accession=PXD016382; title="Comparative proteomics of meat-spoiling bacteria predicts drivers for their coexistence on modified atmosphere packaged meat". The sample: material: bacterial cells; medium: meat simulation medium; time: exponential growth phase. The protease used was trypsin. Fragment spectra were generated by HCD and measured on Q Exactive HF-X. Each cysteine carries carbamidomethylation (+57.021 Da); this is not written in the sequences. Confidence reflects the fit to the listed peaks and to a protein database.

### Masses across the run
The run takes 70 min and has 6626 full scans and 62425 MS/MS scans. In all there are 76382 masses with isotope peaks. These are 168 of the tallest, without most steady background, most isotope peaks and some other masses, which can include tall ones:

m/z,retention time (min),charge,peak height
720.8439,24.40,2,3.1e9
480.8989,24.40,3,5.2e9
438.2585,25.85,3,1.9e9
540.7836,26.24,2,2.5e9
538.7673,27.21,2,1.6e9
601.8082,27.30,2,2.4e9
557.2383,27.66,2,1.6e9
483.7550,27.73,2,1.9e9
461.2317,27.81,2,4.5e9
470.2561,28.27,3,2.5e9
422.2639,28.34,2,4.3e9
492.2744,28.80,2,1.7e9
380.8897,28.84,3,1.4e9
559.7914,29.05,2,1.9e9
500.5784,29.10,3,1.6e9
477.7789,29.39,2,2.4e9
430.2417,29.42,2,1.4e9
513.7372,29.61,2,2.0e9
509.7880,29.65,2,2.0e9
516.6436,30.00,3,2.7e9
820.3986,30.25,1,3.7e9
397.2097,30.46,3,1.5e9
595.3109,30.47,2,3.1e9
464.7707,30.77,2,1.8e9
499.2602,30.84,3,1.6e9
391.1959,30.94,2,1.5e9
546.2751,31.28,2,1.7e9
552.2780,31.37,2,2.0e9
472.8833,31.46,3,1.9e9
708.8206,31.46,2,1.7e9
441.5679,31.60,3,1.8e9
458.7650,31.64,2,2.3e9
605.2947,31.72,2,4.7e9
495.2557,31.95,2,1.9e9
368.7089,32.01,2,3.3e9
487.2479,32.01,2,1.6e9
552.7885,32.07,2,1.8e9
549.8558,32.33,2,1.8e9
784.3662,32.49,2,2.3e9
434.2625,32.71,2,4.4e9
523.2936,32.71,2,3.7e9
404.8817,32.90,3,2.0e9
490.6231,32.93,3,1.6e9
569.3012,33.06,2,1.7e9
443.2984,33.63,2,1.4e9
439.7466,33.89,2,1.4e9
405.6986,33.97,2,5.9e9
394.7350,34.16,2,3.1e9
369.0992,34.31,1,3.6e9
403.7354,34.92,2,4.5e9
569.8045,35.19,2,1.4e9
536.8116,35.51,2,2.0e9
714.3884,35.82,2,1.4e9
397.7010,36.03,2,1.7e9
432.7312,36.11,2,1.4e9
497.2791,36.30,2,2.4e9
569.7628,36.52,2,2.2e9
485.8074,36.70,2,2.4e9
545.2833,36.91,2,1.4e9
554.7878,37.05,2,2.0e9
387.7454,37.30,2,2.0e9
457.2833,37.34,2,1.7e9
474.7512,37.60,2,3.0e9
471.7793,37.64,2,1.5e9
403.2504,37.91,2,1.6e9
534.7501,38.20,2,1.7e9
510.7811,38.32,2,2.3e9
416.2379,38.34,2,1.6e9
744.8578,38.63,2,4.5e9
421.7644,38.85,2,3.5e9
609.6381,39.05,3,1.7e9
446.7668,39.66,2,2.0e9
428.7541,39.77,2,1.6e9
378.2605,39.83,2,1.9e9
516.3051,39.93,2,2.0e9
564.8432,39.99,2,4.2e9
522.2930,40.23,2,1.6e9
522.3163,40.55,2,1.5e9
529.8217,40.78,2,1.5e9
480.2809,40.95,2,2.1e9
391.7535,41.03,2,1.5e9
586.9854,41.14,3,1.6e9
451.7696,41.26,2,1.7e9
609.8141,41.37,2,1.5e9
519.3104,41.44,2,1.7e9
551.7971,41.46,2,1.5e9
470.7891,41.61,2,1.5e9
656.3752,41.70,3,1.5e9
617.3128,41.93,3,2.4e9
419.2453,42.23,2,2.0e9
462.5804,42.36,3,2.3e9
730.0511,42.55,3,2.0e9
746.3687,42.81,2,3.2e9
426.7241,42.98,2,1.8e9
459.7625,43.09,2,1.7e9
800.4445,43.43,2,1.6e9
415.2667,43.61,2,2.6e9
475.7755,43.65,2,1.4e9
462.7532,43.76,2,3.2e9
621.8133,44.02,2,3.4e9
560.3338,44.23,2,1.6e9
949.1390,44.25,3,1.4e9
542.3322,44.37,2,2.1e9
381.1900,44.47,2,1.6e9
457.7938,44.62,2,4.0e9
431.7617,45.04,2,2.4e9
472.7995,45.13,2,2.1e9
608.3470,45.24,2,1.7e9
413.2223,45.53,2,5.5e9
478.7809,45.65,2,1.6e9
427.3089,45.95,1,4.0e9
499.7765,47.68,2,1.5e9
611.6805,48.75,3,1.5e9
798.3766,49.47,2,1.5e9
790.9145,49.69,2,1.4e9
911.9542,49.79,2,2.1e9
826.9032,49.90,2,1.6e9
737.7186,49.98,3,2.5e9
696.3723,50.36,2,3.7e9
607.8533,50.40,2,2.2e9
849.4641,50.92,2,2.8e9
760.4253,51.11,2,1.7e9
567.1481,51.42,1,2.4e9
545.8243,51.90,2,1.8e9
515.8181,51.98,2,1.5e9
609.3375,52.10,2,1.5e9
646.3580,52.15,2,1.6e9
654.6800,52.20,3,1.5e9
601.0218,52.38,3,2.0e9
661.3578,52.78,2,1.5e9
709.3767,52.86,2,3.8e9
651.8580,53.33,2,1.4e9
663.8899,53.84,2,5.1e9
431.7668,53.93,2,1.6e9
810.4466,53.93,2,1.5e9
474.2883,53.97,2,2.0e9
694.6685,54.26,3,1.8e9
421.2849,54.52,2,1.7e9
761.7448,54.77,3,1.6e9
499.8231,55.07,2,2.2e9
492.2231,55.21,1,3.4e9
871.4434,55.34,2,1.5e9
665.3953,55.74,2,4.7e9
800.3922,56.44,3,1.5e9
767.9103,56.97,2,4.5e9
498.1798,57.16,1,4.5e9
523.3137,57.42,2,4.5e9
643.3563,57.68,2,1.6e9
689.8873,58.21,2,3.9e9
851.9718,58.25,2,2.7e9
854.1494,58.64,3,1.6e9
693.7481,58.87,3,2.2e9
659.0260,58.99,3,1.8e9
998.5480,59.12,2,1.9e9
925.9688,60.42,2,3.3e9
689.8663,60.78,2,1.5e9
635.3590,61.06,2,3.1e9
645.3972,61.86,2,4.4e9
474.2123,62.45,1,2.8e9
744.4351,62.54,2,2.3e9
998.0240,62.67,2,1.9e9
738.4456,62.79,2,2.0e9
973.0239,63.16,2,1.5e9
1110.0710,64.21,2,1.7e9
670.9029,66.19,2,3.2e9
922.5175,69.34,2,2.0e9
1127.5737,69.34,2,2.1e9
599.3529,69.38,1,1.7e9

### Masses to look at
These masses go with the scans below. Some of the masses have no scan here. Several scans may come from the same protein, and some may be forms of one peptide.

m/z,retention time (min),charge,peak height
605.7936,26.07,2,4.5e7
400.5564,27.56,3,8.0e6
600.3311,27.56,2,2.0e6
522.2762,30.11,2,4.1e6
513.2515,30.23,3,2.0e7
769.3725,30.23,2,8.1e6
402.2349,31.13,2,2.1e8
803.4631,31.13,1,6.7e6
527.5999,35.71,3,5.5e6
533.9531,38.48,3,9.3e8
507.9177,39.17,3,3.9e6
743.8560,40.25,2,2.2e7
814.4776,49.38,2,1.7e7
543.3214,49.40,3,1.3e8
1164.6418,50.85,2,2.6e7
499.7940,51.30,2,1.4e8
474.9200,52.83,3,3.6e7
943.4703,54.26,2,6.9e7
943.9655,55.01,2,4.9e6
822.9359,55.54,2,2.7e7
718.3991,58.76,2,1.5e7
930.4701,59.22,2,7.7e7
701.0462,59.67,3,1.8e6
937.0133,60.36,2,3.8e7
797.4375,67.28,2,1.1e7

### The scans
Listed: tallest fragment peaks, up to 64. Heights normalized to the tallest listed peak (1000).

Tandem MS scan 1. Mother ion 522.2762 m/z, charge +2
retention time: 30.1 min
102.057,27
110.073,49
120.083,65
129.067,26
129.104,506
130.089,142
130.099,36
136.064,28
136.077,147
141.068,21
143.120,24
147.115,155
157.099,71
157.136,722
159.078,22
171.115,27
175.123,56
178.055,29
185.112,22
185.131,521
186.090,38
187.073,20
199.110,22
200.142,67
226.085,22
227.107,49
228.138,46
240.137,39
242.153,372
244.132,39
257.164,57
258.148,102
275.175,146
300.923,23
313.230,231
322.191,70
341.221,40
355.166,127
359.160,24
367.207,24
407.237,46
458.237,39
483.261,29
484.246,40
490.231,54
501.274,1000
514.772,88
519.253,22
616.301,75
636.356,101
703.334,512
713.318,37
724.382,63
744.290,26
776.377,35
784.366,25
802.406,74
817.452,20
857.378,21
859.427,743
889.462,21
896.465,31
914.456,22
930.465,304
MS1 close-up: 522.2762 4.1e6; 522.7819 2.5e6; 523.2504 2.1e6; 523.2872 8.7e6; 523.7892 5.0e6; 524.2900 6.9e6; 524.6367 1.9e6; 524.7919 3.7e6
Best candidate: LAGVSDPEQK (prob. 90%)
Fragment annotation:
y1	147.115
y2	275.175
y4	501.274
y5	616.301
y6	703.334
y7	802.406
y8	859.427
y9	930.465
b2	185.131
b3	242.153
b4	341.221
y1-H2O	129.104
y1-NH3	130.089
y2-H2O	257.164
y2-NH3	258.148
y4-H2O	483.261
y4-NH3	484.246
a2	157.136
a4	313.230
internal AG	129.067
internal GV	157.099
internal PE-CO	199.110
internal PE	227.107
internal AGV	228.138
internal GVS	244.132
internal PEQ	355.166
internal GVSD	359.160
imm. E	102.057

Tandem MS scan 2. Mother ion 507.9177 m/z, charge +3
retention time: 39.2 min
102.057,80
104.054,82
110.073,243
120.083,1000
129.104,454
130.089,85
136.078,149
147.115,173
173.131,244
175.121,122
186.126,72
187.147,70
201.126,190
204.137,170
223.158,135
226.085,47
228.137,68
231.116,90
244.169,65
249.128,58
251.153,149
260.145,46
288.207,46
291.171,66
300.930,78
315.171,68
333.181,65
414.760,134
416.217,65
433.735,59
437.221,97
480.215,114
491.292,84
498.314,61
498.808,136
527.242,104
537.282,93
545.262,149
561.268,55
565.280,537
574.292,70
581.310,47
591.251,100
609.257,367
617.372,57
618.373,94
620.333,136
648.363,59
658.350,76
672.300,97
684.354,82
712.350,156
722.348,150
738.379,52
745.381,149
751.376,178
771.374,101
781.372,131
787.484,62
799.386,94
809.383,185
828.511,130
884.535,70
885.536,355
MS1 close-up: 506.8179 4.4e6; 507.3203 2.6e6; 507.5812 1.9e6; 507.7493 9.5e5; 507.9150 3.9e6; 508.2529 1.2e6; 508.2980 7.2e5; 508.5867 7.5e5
Best candidate: KNEGDQVMESLSGK (prob. 90%)
Fragment annotation:
y1	147.115
y2	204.137
y3	291.171
y5	491.292
y6	620.333
y7	751.376
b6	672.300
b7	771.374
y1-H2O	129.104
y1-NH3	130.089
y2-H2O	186.126
imm. E	102.057
imm. M	104.054
Likely also present: HIGEAGFSIEM(ox)EGK, 3+, precursor 507.57. Ions: b2 251.153, y3 333.181, b4 437.221, y4 480.215, b6 565.280, b7 712.350, y6 722.348, b8 799.386, y7 809.383

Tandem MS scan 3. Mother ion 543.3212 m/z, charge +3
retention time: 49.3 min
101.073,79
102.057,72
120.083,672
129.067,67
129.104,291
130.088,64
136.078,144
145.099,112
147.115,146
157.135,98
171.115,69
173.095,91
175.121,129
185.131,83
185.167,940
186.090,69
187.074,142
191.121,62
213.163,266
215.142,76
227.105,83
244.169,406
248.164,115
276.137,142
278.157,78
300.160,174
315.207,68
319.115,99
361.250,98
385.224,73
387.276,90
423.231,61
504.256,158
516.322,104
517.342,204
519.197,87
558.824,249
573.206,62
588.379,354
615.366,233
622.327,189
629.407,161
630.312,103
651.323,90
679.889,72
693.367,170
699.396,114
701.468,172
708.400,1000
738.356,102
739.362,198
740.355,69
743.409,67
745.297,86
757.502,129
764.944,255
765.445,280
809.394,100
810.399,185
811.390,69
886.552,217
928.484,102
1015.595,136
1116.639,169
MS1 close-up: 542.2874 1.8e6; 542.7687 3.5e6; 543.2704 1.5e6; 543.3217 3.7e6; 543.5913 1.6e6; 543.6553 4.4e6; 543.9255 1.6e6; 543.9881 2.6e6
Best candidate: VLGEITEEKLEIVR (prob. 50%); alternatively VLGELTEEKLEIVR (prob. 50%)
Leucine and isoleucine cannot be told apart here.
Fragment annotation (top candidate):
y1	175.121
y3	387.276
y4	516.322
y5	629.407
y5++	315.207
y6	757.502
y7	886.552
y8	1015.595
y9	1116.639
y9++	558.824
y10++	615.366
y11++	679.889
y12++	708.400
y13++	764.944
b2	213.163
y12-H2O++	699.396
a2	185.167
internal LGE	300.160
imm. E	102.057
y13++ iso1	765.445
Likely also present: AGFASFPEMK, 2+, precursor 542.77. Ions: b2 129.067, y1 147.115, b3 276.137, y2 278.157, y4 504.256, y5 651.323, y6 738.356, y7 809.394

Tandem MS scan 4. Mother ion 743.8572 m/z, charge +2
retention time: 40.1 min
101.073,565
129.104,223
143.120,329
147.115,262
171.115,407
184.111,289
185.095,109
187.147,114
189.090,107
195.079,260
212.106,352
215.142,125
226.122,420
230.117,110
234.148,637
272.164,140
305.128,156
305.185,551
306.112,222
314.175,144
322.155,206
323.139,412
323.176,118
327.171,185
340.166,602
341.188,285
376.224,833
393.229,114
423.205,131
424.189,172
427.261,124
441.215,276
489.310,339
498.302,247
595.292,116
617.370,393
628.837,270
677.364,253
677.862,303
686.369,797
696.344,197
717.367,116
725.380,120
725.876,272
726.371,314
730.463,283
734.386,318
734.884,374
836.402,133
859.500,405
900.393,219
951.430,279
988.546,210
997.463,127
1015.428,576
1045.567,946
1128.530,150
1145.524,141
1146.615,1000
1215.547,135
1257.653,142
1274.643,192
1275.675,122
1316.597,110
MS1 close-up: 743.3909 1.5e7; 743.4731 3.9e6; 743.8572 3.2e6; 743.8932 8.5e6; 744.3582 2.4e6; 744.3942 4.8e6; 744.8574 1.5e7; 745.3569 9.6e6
Best candidate: AVTSIDGM(ox)TSDFAR (prob. 90%)
Fragment annotation:
y3	393.229
y5	595.292
y6	696.344
y8	900.393
y9	1015.428
y11	1215.547
y12	1316.597
b2	171.115
b3	272.164
y8-CH4SO	836.402
y9-CH4SO	951.430
b4-H2O	341.188
a2	143.120

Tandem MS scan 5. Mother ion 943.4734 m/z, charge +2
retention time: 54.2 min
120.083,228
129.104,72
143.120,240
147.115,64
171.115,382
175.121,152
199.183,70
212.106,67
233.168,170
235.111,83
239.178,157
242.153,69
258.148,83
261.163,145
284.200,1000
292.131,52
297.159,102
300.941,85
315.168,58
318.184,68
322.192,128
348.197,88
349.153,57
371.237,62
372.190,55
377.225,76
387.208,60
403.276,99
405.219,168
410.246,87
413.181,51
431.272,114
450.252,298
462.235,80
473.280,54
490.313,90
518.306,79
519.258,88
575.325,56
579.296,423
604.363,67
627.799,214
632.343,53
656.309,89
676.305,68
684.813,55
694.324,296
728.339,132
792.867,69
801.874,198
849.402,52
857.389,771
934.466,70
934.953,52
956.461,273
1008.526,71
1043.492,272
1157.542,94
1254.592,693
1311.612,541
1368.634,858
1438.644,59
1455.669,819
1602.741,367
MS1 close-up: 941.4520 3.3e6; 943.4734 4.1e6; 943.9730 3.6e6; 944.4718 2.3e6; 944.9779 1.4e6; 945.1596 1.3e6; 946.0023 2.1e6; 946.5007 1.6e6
Best candidate: GIIFSGGPNSVYDEGAFR (prob. 99%)
Fragment annotation:
y1	175.121
y2	322.192
y4	450.252
y5	579.296
y6	694.324
y7	857.389
y8	956.461
y9	1043.492
y10	1157.542
y11	1254.592
y11++	627.799
y12	1311.612
y12++	656.309
y13	1368.634
y14	1455.669
y14++	728.339
y15	1602.741
y15++	801.874
b2	171.115
b3	284.200
b4	431.272
b5	518.306
b6	575.325
b7	632.343
y14-NH3	1438.644
y15-H2O++	792.867
a2	143.120
a4	403.276
a5	490.313
precursor-H2O++	934.466
precursor-NH3++	934.953
internal PN	212.106
internal IF-CO	233.168
internal FS	235.111
internal IF	261.163
internal FSG	292.131
internal IFS	348.197
internal FSGG	349.153
internal IFSG	405.219
internal PNSVYD	676.305
imm. F	120.083

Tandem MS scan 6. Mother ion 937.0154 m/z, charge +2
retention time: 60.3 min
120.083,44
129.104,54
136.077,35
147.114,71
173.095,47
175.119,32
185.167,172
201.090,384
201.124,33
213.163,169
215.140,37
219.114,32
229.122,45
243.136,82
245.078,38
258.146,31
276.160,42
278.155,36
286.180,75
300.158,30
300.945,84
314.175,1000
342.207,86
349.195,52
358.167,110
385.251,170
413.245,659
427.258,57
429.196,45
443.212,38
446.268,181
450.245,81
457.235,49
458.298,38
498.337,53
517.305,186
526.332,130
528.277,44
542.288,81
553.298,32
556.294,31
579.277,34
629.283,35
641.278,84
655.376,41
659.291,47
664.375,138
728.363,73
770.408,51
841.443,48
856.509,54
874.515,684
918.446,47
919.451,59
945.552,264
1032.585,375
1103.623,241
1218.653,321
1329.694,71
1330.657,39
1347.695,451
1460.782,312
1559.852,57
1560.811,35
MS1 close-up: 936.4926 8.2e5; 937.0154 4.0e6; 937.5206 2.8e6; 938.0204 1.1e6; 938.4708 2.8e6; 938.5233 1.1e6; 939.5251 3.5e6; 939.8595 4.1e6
Best candidate: AEIVIEDASAPLFAGLEK (prob. 99%)
Fragment annotation:
y1	147.114
y2	276.160
y4	446.268
y5	517.305
y6	664.375
y8	874.515
y9	945.552
y10	1032.585
y11	1103.623
y12	1218.653
y13	1347.695
y14	1460.782
y15	1559.852
b2	201.090
b3	314.175
b4	413.245
b5	526.332
b6	655.376
b7	770.408
b8	841.443
y1-H2O	129.104
y2-H2O	258.146
y8-H2O	856.509
y13-H2O	1329.694
a2	173.095
a3	286.180
a4	385.251
a5	498.337
internal IV-CO	185.167
internal IV	213.163
internal EI-CO	215.140
internal FA	219.114
internal EI	243.136
internal GLE	300.158
internal EIV	342.207
internal IED	358.167
internal VIED	457.235
imm. F	120.083

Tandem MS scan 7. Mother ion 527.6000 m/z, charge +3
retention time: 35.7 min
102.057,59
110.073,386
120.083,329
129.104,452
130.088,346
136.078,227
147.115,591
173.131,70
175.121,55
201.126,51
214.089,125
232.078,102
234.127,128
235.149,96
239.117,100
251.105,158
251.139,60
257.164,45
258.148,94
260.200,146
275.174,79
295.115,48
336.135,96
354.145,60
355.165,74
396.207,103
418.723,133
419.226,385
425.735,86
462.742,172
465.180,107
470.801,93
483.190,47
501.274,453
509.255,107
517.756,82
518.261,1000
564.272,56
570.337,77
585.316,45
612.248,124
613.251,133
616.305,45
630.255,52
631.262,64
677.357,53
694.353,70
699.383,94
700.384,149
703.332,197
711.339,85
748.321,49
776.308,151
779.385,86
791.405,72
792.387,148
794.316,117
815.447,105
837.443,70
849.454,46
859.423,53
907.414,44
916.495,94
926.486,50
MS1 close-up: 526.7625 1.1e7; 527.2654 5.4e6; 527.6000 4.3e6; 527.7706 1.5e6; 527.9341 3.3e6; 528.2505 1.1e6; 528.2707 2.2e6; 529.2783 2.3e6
Relative to scan 1, the neutral mass is about 537.24 Da heavier. Shared peaks include that scan's y1, y2, y4, y5, y6 and y8. Shifted by that mass: that scan's b3 to 779.385 (b7 here).
Best candidate: FM(ox)DKLAGVSDPEQK (prob. 99%)
Fragment annotation:
y1	147.115
y2	275.174
y4	501.274
y4++	251.139
y5	616.305
y6	703.332
y8	859.423
b2	295.115
b7	779.385
y1-H2O	129.104
y1-NH3	130.088
y2-H2O	257.164
y2-NH3	258.148
internal PEQ	355.165
imm. E	102.057
imm. F	120.083
Likely also present: ESHEFYLK, 2+, precursor 526.76. Ions: y2 260.200, b3 354.145, b4 483.190, y4 570.337, b5 630.255, y5 699.383

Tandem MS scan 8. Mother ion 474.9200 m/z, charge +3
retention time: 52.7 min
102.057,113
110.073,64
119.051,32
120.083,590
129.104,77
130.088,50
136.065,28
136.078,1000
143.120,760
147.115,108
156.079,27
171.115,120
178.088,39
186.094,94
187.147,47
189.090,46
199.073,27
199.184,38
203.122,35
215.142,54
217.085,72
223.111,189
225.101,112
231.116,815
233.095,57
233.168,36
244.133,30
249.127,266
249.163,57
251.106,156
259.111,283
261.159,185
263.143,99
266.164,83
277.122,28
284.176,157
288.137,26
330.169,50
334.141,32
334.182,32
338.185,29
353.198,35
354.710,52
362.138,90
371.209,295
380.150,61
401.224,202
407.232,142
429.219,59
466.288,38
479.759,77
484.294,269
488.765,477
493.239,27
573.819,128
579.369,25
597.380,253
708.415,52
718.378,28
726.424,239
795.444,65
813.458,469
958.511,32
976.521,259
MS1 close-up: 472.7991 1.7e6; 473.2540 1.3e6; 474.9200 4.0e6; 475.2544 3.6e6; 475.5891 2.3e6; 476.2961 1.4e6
Best candidate: EFGIYSELLSHK (prob. 99%)
Fragment annotation:
y1	147.115
y2	284.176
y3	371.209
y4	484.294
y5	597.380
y6	726.424
y7	813.458
y7++	407.232
y8	976.521
y8++	488.765
y10++	573.819
b2	277.122
b3	334.141
y1-H2O	129.104
y1-NH3	130.088
y2-H2O	266.164
y3-H2O	353.198
y4-H2O	466.288
y5-H2O	579.369
y6-H2O	708.415
y6-H2O++	354.710
y7-H2O	795.444
y8-H2O	958.511
y8-H2O++	479.759
b2-H2O	259.111
b4-H2O	429.219
a1	102.057
a2	249.127
internal GI-CO	143.120
internal GI	171.115
internal SE-CO	189.090
internal SE-H2O	199.073
internal SE	217.085
internal YS-CO	223.111
internal SH	225.101
internal YS-H2O	233.095
internal YS	251.106
internal SEL	330.169
internal GIY	334.182
internal LSH	338.185
internal YSE-H2O	362.138
internal YSE	380.150
internal IYSE	493.239
imm. H	110.073
imm. F	120.083
imm. Y	136.078

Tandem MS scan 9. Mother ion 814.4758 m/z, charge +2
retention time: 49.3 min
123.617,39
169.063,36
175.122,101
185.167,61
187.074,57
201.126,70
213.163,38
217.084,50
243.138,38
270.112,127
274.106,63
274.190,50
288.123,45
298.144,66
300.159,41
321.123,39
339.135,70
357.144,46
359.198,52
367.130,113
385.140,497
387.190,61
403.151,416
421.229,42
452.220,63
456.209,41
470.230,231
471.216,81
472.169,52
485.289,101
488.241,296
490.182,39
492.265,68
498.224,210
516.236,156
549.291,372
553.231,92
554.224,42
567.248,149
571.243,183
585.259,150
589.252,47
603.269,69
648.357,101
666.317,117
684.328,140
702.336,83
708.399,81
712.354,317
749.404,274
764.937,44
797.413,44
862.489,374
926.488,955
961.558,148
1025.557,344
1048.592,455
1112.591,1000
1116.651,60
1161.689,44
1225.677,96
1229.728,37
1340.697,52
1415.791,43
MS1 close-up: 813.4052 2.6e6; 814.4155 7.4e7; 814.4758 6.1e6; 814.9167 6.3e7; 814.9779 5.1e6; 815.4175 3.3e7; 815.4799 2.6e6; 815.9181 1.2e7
Best candidate: VLGEITEEKLEIVR (prob. 45%); alternatively VLGELTEEKLEIVR (prob. 45%)
Leucine and isoleucine cannot be told apart here.
Fragment annotation (top candidate):
y1	175.122
y2	274.190
y9	1116.651
y10	1229.728
y12	1415.791
y12++	708.399
y13++	764.937
b2	213.163
a2	185.167
Likely also present: EGTDISVITYGAM(ox)VR, 2+, precursor 814.42. Ions: b2 187.074, b3 288.123, b4 403.151, y3 421.229, y4 492.265, b5 516.236, y5 549.291, b6 603.269, b7 702.336, y6 712.354, y8 926.488, y9 1025.557, y10 1112.591, y11 1225.677, y12 1340.697

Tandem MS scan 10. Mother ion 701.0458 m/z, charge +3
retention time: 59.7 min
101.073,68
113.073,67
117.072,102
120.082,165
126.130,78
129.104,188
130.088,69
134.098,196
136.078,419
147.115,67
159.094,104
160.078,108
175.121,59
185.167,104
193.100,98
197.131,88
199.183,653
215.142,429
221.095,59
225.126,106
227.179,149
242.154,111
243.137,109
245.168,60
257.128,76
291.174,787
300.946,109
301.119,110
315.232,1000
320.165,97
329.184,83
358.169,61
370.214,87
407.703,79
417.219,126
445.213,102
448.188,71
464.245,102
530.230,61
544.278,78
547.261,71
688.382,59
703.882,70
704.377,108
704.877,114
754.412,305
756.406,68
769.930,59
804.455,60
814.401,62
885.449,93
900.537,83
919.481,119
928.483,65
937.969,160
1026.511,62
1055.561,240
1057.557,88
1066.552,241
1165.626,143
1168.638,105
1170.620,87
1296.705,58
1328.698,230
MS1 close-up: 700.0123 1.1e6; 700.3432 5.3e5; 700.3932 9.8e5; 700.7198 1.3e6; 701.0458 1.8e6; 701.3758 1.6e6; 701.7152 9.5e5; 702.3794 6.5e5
Best candidate: IIGNEFVYVFDDEATKLK (prob. 90%)
Fragment annotation:
y1	147.115
y7	804.455
y8	919.481
y9	1066.552
y10	1165.626
y11	1328.698
y16++	937.969
b2	227.179
y1-H2O	129.104
y1-NH3	130.088
b7-NH3	756.406
a2	199.183
internal GNE	301.119
internal GNEF	448.188
imm. F	120.082
imm. Y	136.078

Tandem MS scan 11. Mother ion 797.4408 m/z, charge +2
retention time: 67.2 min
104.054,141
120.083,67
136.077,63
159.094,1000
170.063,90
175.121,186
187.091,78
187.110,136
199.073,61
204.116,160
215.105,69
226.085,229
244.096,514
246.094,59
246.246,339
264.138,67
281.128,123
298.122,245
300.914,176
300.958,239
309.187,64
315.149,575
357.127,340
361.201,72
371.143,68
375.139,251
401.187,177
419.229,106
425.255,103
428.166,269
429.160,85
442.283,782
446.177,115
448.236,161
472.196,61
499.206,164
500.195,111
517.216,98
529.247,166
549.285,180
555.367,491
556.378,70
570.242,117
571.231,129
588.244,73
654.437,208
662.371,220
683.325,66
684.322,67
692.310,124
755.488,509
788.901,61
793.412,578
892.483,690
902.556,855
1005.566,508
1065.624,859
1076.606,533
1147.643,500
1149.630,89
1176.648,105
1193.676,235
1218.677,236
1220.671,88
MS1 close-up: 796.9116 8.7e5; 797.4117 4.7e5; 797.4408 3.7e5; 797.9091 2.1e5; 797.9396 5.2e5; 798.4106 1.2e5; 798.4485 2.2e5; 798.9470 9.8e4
Best candidate: DVWQYFTVLPGIR (prob. 90%)
Fragment annotation:
y1	175.121
y4	442.283
y5	555.367
y6	654.437
y7	755.488
y8	902.556
y9	1065.624
y10	1193.676
b2	215.105
b3	401.187
b4	529.247
b5	692.310
y4-NH3	425.255
y10-NH3	1176.648
a2	187.110
internal WQ	315.149
imm. F	120.083
imm. Y	136.077
imm. W	159.094
Likely also present: ENMAAALVMLTSWR, 2+, precursor 796.91. Ions: b2 244.096, y2 361.201, b3 375.139, b4 446.177, y3 448.236, b5 517.216, y4 549.285, y5 662.371, y6 793.412, y7 892.483, y8 1005.566, y9 1076.606, y10 1147.643, y11 1218.677

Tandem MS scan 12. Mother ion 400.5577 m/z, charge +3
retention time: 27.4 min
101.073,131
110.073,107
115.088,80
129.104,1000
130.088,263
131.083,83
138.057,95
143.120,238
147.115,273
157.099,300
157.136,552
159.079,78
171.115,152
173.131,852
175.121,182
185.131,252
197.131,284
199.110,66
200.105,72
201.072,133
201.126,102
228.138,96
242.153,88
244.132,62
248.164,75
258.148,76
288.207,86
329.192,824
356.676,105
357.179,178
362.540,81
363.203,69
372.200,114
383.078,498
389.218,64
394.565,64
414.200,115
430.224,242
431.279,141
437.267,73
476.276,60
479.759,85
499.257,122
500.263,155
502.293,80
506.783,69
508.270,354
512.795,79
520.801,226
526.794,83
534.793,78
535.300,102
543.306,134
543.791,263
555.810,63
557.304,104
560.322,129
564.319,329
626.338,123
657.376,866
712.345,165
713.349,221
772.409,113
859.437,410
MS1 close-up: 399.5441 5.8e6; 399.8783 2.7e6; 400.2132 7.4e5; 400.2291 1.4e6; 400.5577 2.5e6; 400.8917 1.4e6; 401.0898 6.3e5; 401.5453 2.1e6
Against scan 1, the neutral mass is about 156.11 Da heavier. Shared peaks include that scan's b2 and b3. Moved by the same mass: scan 1's y2 to 431.279 (y3 here), y4 to 657.376 (y5 here), y5 to 772.409 (y6 here), y6 to 859.437 (y7 here).
Best candidate: LAGVSDPEQKR (prob. 99%)
Fragment annotation:
y1	175.121
y3	431.279
y4	560.322
y5	657.376
y5++	329.192
y6	772.409
y7	859.437
y7++	430.224
y8++	479.759
y9++	508.270
y10++	543.791
b2	185.131
b3	242.153
y9-H2O++	499.257
a2	157.136
internal AGV	228.138
internal GVS	244.132
imm. Q	101.073
Likely also present: TVGLNPDHSTR, 3+, precursor 399.54. Ions: b2 201.126, b3 258.148, y3 363.203, y4 500.263, y6 712.345

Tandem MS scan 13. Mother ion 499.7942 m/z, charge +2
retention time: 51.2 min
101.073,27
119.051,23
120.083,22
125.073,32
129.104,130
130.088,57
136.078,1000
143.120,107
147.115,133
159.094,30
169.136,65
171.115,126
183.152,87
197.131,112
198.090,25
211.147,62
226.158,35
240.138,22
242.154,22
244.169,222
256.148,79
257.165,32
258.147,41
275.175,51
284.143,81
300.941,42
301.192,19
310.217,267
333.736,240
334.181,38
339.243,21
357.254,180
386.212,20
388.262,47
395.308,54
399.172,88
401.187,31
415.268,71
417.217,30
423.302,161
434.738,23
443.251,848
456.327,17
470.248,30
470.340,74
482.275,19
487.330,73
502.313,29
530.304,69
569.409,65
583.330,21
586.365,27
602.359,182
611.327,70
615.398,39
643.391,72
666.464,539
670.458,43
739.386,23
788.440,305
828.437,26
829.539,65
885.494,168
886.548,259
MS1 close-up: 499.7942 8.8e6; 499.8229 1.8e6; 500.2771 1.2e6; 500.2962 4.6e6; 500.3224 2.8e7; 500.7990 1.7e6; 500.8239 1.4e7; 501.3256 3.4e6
Best candidate: IPWDVLQK (prob. 99%)
Fragment annotation:
y1	147.115
y2	275.175
y3	388.262
y4	487.330
y4++	244.169
y5	602.359
y6	788.440
y7	885.494
y7++	443.251
b2	211.147
b5	611.327
y1-H2O	129.104
y1-NH3	130.088
y2-H2O	257.165
y2-NH3	258.147
y6-NH3++	386.212
y7-NH3++	434.738
a2	183.152
a5	583.330
internal PWD	399.172
internal WDV	401.187
internal PWDVLQ	739.386
imm. Q	101.073
imm. W	159.094
Likely also present: GTGITLVPLK, 2+, precursor 499.82. Ions: y3 357.254, y4 456.327, y5 569.409, y6 670.458

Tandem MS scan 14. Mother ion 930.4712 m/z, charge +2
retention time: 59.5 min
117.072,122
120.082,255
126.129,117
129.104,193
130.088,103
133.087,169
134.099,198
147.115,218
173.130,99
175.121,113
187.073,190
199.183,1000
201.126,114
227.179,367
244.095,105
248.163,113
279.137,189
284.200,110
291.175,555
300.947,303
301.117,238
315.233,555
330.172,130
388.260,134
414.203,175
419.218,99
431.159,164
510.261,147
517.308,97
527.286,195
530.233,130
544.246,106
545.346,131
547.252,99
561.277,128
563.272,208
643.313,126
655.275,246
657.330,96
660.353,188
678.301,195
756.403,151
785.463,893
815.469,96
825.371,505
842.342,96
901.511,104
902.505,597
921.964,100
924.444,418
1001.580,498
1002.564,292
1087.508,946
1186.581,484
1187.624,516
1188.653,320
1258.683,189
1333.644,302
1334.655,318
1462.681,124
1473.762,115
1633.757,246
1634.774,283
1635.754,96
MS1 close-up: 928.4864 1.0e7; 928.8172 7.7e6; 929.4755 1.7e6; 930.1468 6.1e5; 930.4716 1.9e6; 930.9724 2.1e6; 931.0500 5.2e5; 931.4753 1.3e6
Against scan 10, the neutral mass is about 241.19 Da lighter. The peaks in common include that scan's b2 and y1. Shifted by that mass: scan 10's y7 to 563.272 (y5 here), y8 to 678.301 (y6 here), y9 to 825.371 (y7 here), y10 to 924.444 (y8 here), y11 to 1087.508 (y9 here).
Best candidate: IIGNEFVYVFDDEATK (prob. 99%)
Fragment annotation:
y1	147.115
y2	248.163
y5	563.272
y6	678.301
y7	825.371
y8	924.444
y9	1087.508
y10	1186.581
y11	1333.644
y12	1462.681
y14	1633.757
b2	227.179
b3	284.200
b5	527.286
y1-H2O	129.104
y1-NH3	130.088
b5-NH3	510.261
b6-NH3	657.330
b7-NH3	756.403
a2	199.183
internal GNE	301.117
internal IGNE	414.203
imm. F	120.082
y11 iso1	1334.655
y14 iso1	1634.774

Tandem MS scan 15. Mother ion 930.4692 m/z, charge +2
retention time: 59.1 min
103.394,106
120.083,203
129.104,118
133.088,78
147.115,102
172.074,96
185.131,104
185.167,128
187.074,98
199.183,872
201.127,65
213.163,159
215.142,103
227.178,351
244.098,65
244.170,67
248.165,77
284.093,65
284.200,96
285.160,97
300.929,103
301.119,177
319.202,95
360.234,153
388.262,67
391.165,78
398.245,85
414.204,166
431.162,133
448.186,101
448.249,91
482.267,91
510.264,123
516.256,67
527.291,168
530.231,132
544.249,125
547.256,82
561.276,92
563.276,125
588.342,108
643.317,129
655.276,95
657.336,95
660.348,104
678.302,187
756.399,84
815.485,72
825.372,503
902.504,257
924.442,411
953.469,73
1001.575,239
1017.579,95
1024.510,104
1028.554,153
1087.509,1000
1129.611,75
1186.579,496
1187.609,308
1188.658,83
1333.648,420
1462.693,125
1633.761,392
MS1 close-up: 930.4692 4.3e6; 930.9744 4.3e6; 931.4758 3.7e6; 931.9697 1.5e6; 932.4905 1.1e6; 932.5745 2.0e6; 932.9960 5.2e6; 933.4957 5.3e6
The same precursor as scan 14 and at about the same time. The peaks in common include that scan's y6, y7, y8, y9, y10, y11, y12 and y14.
Best candidate: IIGNEFVYVFDDEATK (prob. 99%)
Fragment annotation:
y1	147.115
y2	248.165
y3	319.202
y4	448.249
y5	563.276
y6	678.302
y7	825.372
y8	924.442
y9	1087.509
y10	1186.579
y11	1333.648
y12	1462.693
y14	1633.761
b2	227.178
b3	284.200
b4	398.245
b5	527.291
y1-H2O	129.104
b5-NH3	510.264
b6-NH3	657.336
b7-NH3	756.399
a2	199.183
internal GN	172.074
internal NE	244.098
internal IGN	285.160
internal GNE	301.119
internal NEF	391.165
internal IGNE	414.204
internal GNEF	448.186
imm. F	120.083

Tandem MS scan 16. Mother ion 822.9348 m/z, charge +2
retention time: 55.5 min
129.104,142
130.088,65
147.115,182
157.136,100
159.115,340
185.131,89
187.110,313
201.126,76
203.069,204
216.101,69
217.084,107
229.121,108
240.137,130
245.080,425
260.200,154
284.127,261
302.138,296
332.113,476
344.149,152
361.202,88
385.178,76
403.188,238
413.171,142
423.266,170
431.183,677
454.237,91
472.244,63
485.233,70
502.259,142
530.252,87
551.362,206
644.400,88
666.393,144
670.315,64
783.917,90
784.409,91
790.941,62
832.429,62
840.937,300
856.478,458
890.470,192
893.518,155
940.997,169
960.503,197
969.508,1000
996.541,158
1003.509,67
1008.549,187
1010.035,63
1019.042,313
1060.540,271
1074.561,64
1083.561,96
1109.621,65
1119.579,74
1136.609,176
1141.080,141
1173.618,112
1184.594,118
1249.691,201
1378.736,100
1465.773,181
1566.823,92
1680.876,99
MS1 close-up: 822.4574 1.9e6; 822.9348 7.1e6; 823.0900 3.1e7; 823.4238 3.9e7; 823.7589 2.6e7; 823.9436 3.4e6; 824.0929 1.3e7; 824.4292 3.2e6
Best candidate: ALGTELGM(ox)PDALVWR (prob. 90%)
Fragment annotation:
y2	361.202
y5	644.400
y7	856.478
y8	1003.509
y8++	502.259
y9	1060.540
y10	1173.618
b2	185.131
b5	472.244
y9-CH4SO	996.541
y10-CH4SO	1109.621
b5-H2O	454.237
a2	157.136

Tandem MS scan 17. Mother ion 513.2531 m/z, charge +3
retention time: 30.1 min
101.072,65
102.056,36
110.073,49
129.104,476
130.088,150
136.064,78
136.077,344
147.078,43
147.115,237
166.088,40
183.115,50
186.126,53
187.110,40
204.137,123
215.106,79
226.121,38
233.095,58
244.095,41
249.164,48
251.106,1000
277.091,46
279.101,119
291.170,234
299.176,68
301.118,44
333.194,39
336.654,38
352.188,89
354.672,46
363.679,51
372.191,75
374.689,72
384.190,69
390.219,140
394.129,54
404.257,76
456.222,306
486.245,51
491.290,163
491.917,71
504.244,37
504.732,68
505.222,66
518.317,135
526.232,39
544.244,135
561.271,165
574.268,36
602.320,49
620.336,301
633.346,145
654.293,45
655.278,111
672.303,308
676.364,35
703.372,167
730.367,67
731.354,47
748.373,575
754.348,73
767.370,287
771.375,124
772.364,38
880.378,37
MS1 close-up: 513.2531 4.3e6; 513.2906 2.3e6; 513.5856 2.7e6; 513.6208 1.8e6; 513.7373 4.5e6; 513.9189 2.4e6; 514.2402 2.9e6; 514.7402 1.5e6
Relative to scan 2, this peptide measures about 16.01 Da heavier. The peaks in common include that scan's b6, b7, y1, y2, y3, y5 and y6. Moved by the same mass: that scan's y7 to 767.370.
Best candidate: KNEGDQVM(ox)ESLSGK (prob. 99%)
Fragment annotation:
y1	147.115
y2	204.137
y3	291.170
y4	404.257
y5	491.290
y6	620.336
y7	767.370
y7++	384.190
b3	372.191
b5	544.244
b6	672.303
b6++	336.654
b7	771.375
y1-H2O	129.104
y1-NH3	130.088
y2-H2O	186.126
y2-NH3	187.110
y6-H2O	602.320
y7-CH4SO	703.372
y7-CH4SO++	352.188
b2-NH3	226.121
b5-H2O	526.232
b6-H2O	654.293
b6-NH3	655.278
b7-NH3	754.348
precursor-CH4SO+++	491.917
internal NEG	301.118
imm. Q	101.072
imm. E	102.056
Likely also present: DYDDKGWK, 2+, precursor 513.74. Ions: b2 279.101, y2 333.194, y3 390.219, b3 394.129, y4 518.317, y5 633.346, y6 748.373

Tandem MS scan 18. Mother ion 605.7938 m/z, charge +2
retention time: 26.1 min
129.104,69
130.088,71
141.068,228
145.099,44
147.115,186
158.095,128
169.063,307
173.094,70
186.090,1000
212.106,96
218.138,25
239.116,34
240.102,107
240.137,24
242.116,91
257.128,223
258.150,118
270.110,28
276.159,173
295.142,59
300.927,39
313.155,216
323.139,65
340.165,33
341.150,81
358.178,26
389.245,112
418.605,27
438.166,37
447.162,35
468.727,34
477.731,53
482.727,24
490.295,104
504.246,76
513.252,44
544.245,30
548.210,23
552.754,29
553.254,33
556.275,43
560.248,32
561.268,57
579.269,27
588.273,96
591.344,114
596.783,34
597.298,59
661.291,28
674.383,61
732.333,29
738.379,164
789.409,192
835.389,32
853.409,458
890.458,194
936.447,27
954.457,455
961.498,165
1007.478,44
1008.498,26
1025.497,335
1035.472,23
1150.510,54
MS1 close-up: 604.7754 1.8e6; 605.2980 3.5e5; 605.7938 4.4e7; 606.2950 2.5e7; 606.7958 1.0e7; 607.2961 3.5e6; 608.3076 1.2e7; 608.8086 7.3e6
Best candidate: ANATDM(ox)TTIEK (prob. 99%)
Fragment annotation:
y1	147.115
y2	276.159
y3	389.245
y4	490.295
y5	591.344
y6	738.379
y7	853.409
y8	954.457
y8++	477.731
y9	1025.497
y9++	513.252
b2	186.090
b3	257.128
b4	358.178
y1-H2O	129.104
y1-NH3	130.088
y2-H2O	258.150
y6-CH4SO	674.383
y7-CH4SO	789.409
y8-CH4SO	890.458
y8-H2O	936.447
y8-H2O++	468.727
y9-CH4SO	961.498
y9-H2O	1007.478
y9-H2O++	504.246
y10-H2O++	561.268
b2-NH3	169.063
b3-H2O	239.116
b3-NH3	240.102
b4-H2O	340.165
b4-NH3	341.150
a2	158.095
precursor-H2O++	596.783
internal AT-CO	145.099
internal AT	173.094

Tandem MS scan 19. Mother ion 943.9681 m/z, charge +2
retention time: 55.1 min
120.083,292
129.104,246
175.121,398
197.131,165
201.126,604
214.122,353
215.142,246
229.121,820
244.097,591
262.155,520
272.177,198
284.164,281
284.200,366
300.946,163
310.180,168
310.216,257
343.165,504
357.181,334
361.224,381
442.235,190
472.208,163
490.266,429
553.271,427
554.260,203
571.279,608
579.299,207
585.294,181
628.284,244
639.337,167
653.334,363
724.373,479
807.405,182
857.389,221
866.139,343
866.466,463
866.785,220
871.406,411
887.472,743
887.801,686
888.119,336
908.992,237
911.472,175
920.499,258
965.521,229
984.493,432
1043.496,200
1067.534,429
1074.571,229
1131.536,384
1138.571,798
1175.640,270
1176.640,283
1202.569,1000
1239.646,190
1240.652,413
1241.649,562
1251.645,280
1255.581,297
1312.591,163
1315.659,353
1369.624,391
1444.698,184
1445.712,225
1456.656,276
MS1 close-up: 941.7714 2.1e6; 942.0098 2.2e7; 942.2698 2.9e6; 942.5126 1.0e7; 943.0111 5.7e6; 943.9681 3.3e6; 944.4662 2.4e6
Against scan 5, the neutral mass is about 0.99 Da heavier. Recurring here: that scan's b3, y1, y5, y7 and y9. Moved by the same mass, divided by the ion's charge: scan 5's y11 to 1255.581, y11++ to 628.284, y12 to 1312.591, y13 to 1369.624, y14 to 1456.656.
Best candidate: GIIFSGGPN(deam)SVYDEGAFR (prob. 90%)
Fragment annotation:
y1	175.121
y5	579.299
y7	857.389
y9	1043.496
y11	1255.581
y11++	628.284
y12	1312.591
y13	1369.624
y14	1456.656
b3	284.200
imm. F	120.083

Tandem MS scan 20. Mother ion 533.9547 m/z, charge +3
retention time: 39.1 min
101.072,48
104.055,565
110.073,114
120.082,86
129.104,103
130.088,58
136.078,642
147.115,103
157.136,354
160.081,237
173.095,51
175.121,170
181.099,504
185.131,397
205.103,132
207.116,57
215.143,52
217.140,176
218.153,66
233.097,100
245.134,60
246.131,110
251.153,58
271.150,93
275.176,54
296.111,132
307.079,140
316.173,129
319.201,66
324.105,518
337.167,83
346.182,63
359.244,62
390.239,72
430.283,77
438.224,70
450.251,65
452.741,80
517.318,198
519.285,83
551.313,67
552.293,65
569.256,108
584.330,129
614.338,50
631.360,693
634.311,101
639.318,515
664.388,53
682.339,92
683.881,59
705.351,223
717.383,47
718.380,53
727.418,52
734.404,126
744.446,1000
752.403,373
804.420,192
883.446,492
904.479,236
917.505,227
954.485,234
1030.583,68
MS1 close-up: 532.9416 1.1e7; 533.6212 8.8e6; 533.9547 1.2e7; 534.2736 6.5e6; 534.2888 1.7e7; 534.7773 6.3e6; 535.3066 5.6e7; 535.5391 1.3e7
Best candidate: MTAQHILVADEATAK as its M+1 isotope (prob. 90%)
Fragment annotation:
y1	147.115
y2	218.153
y3	319.201
y4	390.239
y5	519.285
y6	634.311
y7	705.351
y8	804.420
y9	917.505
y10	1030.583
y11++	584.330
y13++	683.881
y14++	734.404
b2	233.097
b5	569.256
b6	682.339
y1-H2O	129.104
y1-NH3	130.088
y9-H2O++	450.251
a2	205.103
internal AQH	337.167
imm. Q	101.072
imm. M	104.055
imm. H	110.073
Likely also present: LAMISNYQK, 2+, precursor 534.29. Ions: b2 185.131, y2 275.176, b3 316.173, y5 639.318, y6 752.403, y7 883.446, y8 954.485

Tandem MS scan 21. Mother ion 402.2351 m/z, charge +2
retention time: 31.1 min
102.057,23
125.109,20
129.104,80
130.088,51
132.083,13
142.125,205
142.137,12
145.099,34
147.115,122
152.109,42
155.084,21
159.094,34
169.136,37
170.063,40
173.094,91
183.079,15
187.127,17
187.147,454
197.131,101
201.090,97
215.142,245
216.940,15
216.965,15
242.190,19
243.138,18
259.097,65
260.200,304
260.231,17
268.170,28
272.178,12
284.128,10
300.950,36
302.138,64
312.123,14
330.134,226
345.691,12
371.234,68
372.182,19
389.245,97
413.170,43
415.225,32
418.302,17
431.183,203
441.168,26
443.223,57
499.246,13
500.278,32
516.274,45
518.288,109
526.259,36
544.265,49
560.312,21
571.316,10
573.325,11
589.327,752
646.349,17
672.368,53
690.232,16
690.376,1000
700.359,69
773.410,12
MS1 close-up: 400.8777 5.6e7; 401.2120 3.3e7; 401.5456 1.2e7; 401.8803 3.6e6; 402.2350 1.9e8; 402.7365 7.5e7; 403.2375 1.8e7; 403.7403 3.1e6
Best candidate: ITAEEIK (prob. 99%)
Fragment annotation:
y1	147.115
y2	260.200
y3	389.245
y4	518.288
y5	589.327
y6	690.376
y6++	345.691
b2	215.142
b4	415.225
b5	544.265
y1-H2O	129.104
y1-NH3	130.088
y2-H2O	242.190
y3-H2O	371.234
y4-H2O	500.278
y5-H2O	571.316
y6-H2O	672.368
b2-H2O	197.131
b3-H2O	268.170
b5-H2O	526.259
a2	187.147
a5	516.274
internal TA-CO	145.099
internal TA-H2O	155.084
internal TA	173.094
internal AE-H2O	183.079
internal AE	201.090
internal EI	243.138
internal EE	259.097
internal TAE-H2O	284.128
internal TAE	302.138
internal AEE-H2O	312.123
internal AEE	330.134
internal EEI	372.182
internal TAEE	431.183
internal AEEI	443.223
imm. E	102.057

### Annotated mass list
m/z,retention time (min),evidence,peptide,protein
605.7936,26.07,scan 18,ANATDM(ox)TTIEK,guaA
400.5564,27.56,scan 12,LAGVSDPEQKR,guaA
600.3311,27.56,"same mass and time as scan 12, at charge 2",LAGVSDPEQKR,guaA
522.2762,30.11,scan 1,LAGVSDPEQK,guaA
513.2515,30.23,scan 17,KNEGDQVM(ox)ESLSGK,guaA
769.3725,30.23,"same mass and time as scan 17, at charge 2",KNEGDQVM(ox)ESLSGK,guaA
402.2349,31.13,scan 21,ITAEEIK,guaA
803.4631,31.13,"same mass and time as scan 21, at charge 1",ITAEEIK,guaA
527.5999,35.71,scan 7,FM(ox)DKLAGVSDPEQK,guaA
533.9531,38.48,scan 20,MTAQHILVADEATAK as its M+1 isotope,prsA
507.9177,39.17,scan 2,KNEGDQVMESLSGK,guaA
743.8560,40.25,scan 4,AVTSIDGM(ox)TSDFAR,guaA
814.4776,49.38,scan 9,VLGEITEEKLEIVR (I or L uncertain),guaA
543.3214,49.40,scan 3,VLGEITEEKLEIVR (I or L uncertain),guaA
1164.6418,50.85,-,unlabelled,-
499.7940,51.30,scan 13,IPWDVLQK,guaA
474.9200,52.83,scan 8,EFGIYSELLSHK,guaA
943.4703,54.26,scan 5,GIIFSGGPNSVYDEGAFR,guaA
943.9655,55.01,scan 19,GIIFSGGPN(deam)SVYDEGAFR,guaA
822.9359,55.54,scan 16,ALGTELGM(ox)PDALVWR,guaA
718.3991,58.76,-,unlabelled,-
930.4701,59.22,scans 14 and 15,IIGNEFVYVFDDEATK,guaA
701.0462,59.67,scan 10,IIGNEFVYVFDDEATKLK,guaA
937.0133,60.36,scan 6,AEIVIEDASAPLFAGLEK,guaA
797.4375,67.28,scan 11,DVWQYFTVLPGIR,guaA

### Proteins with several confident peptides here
- Scans 1, 2, 3, 4, 5, 6, 7, 8, 9, 10, 11, 12, 13, 14, 15, 16, 17, 18, 19 and 21: 16 peptides of GMP synthase [glutamine-hydrolyzing] (guaA, A0AAW9K3B7). These scans cover residues 2-12, 32-50, 56-73, 114-131, 263-276, 290-304, 306-323, 379-393, 405-418, 436-448 and 467-488 of its 518 residues.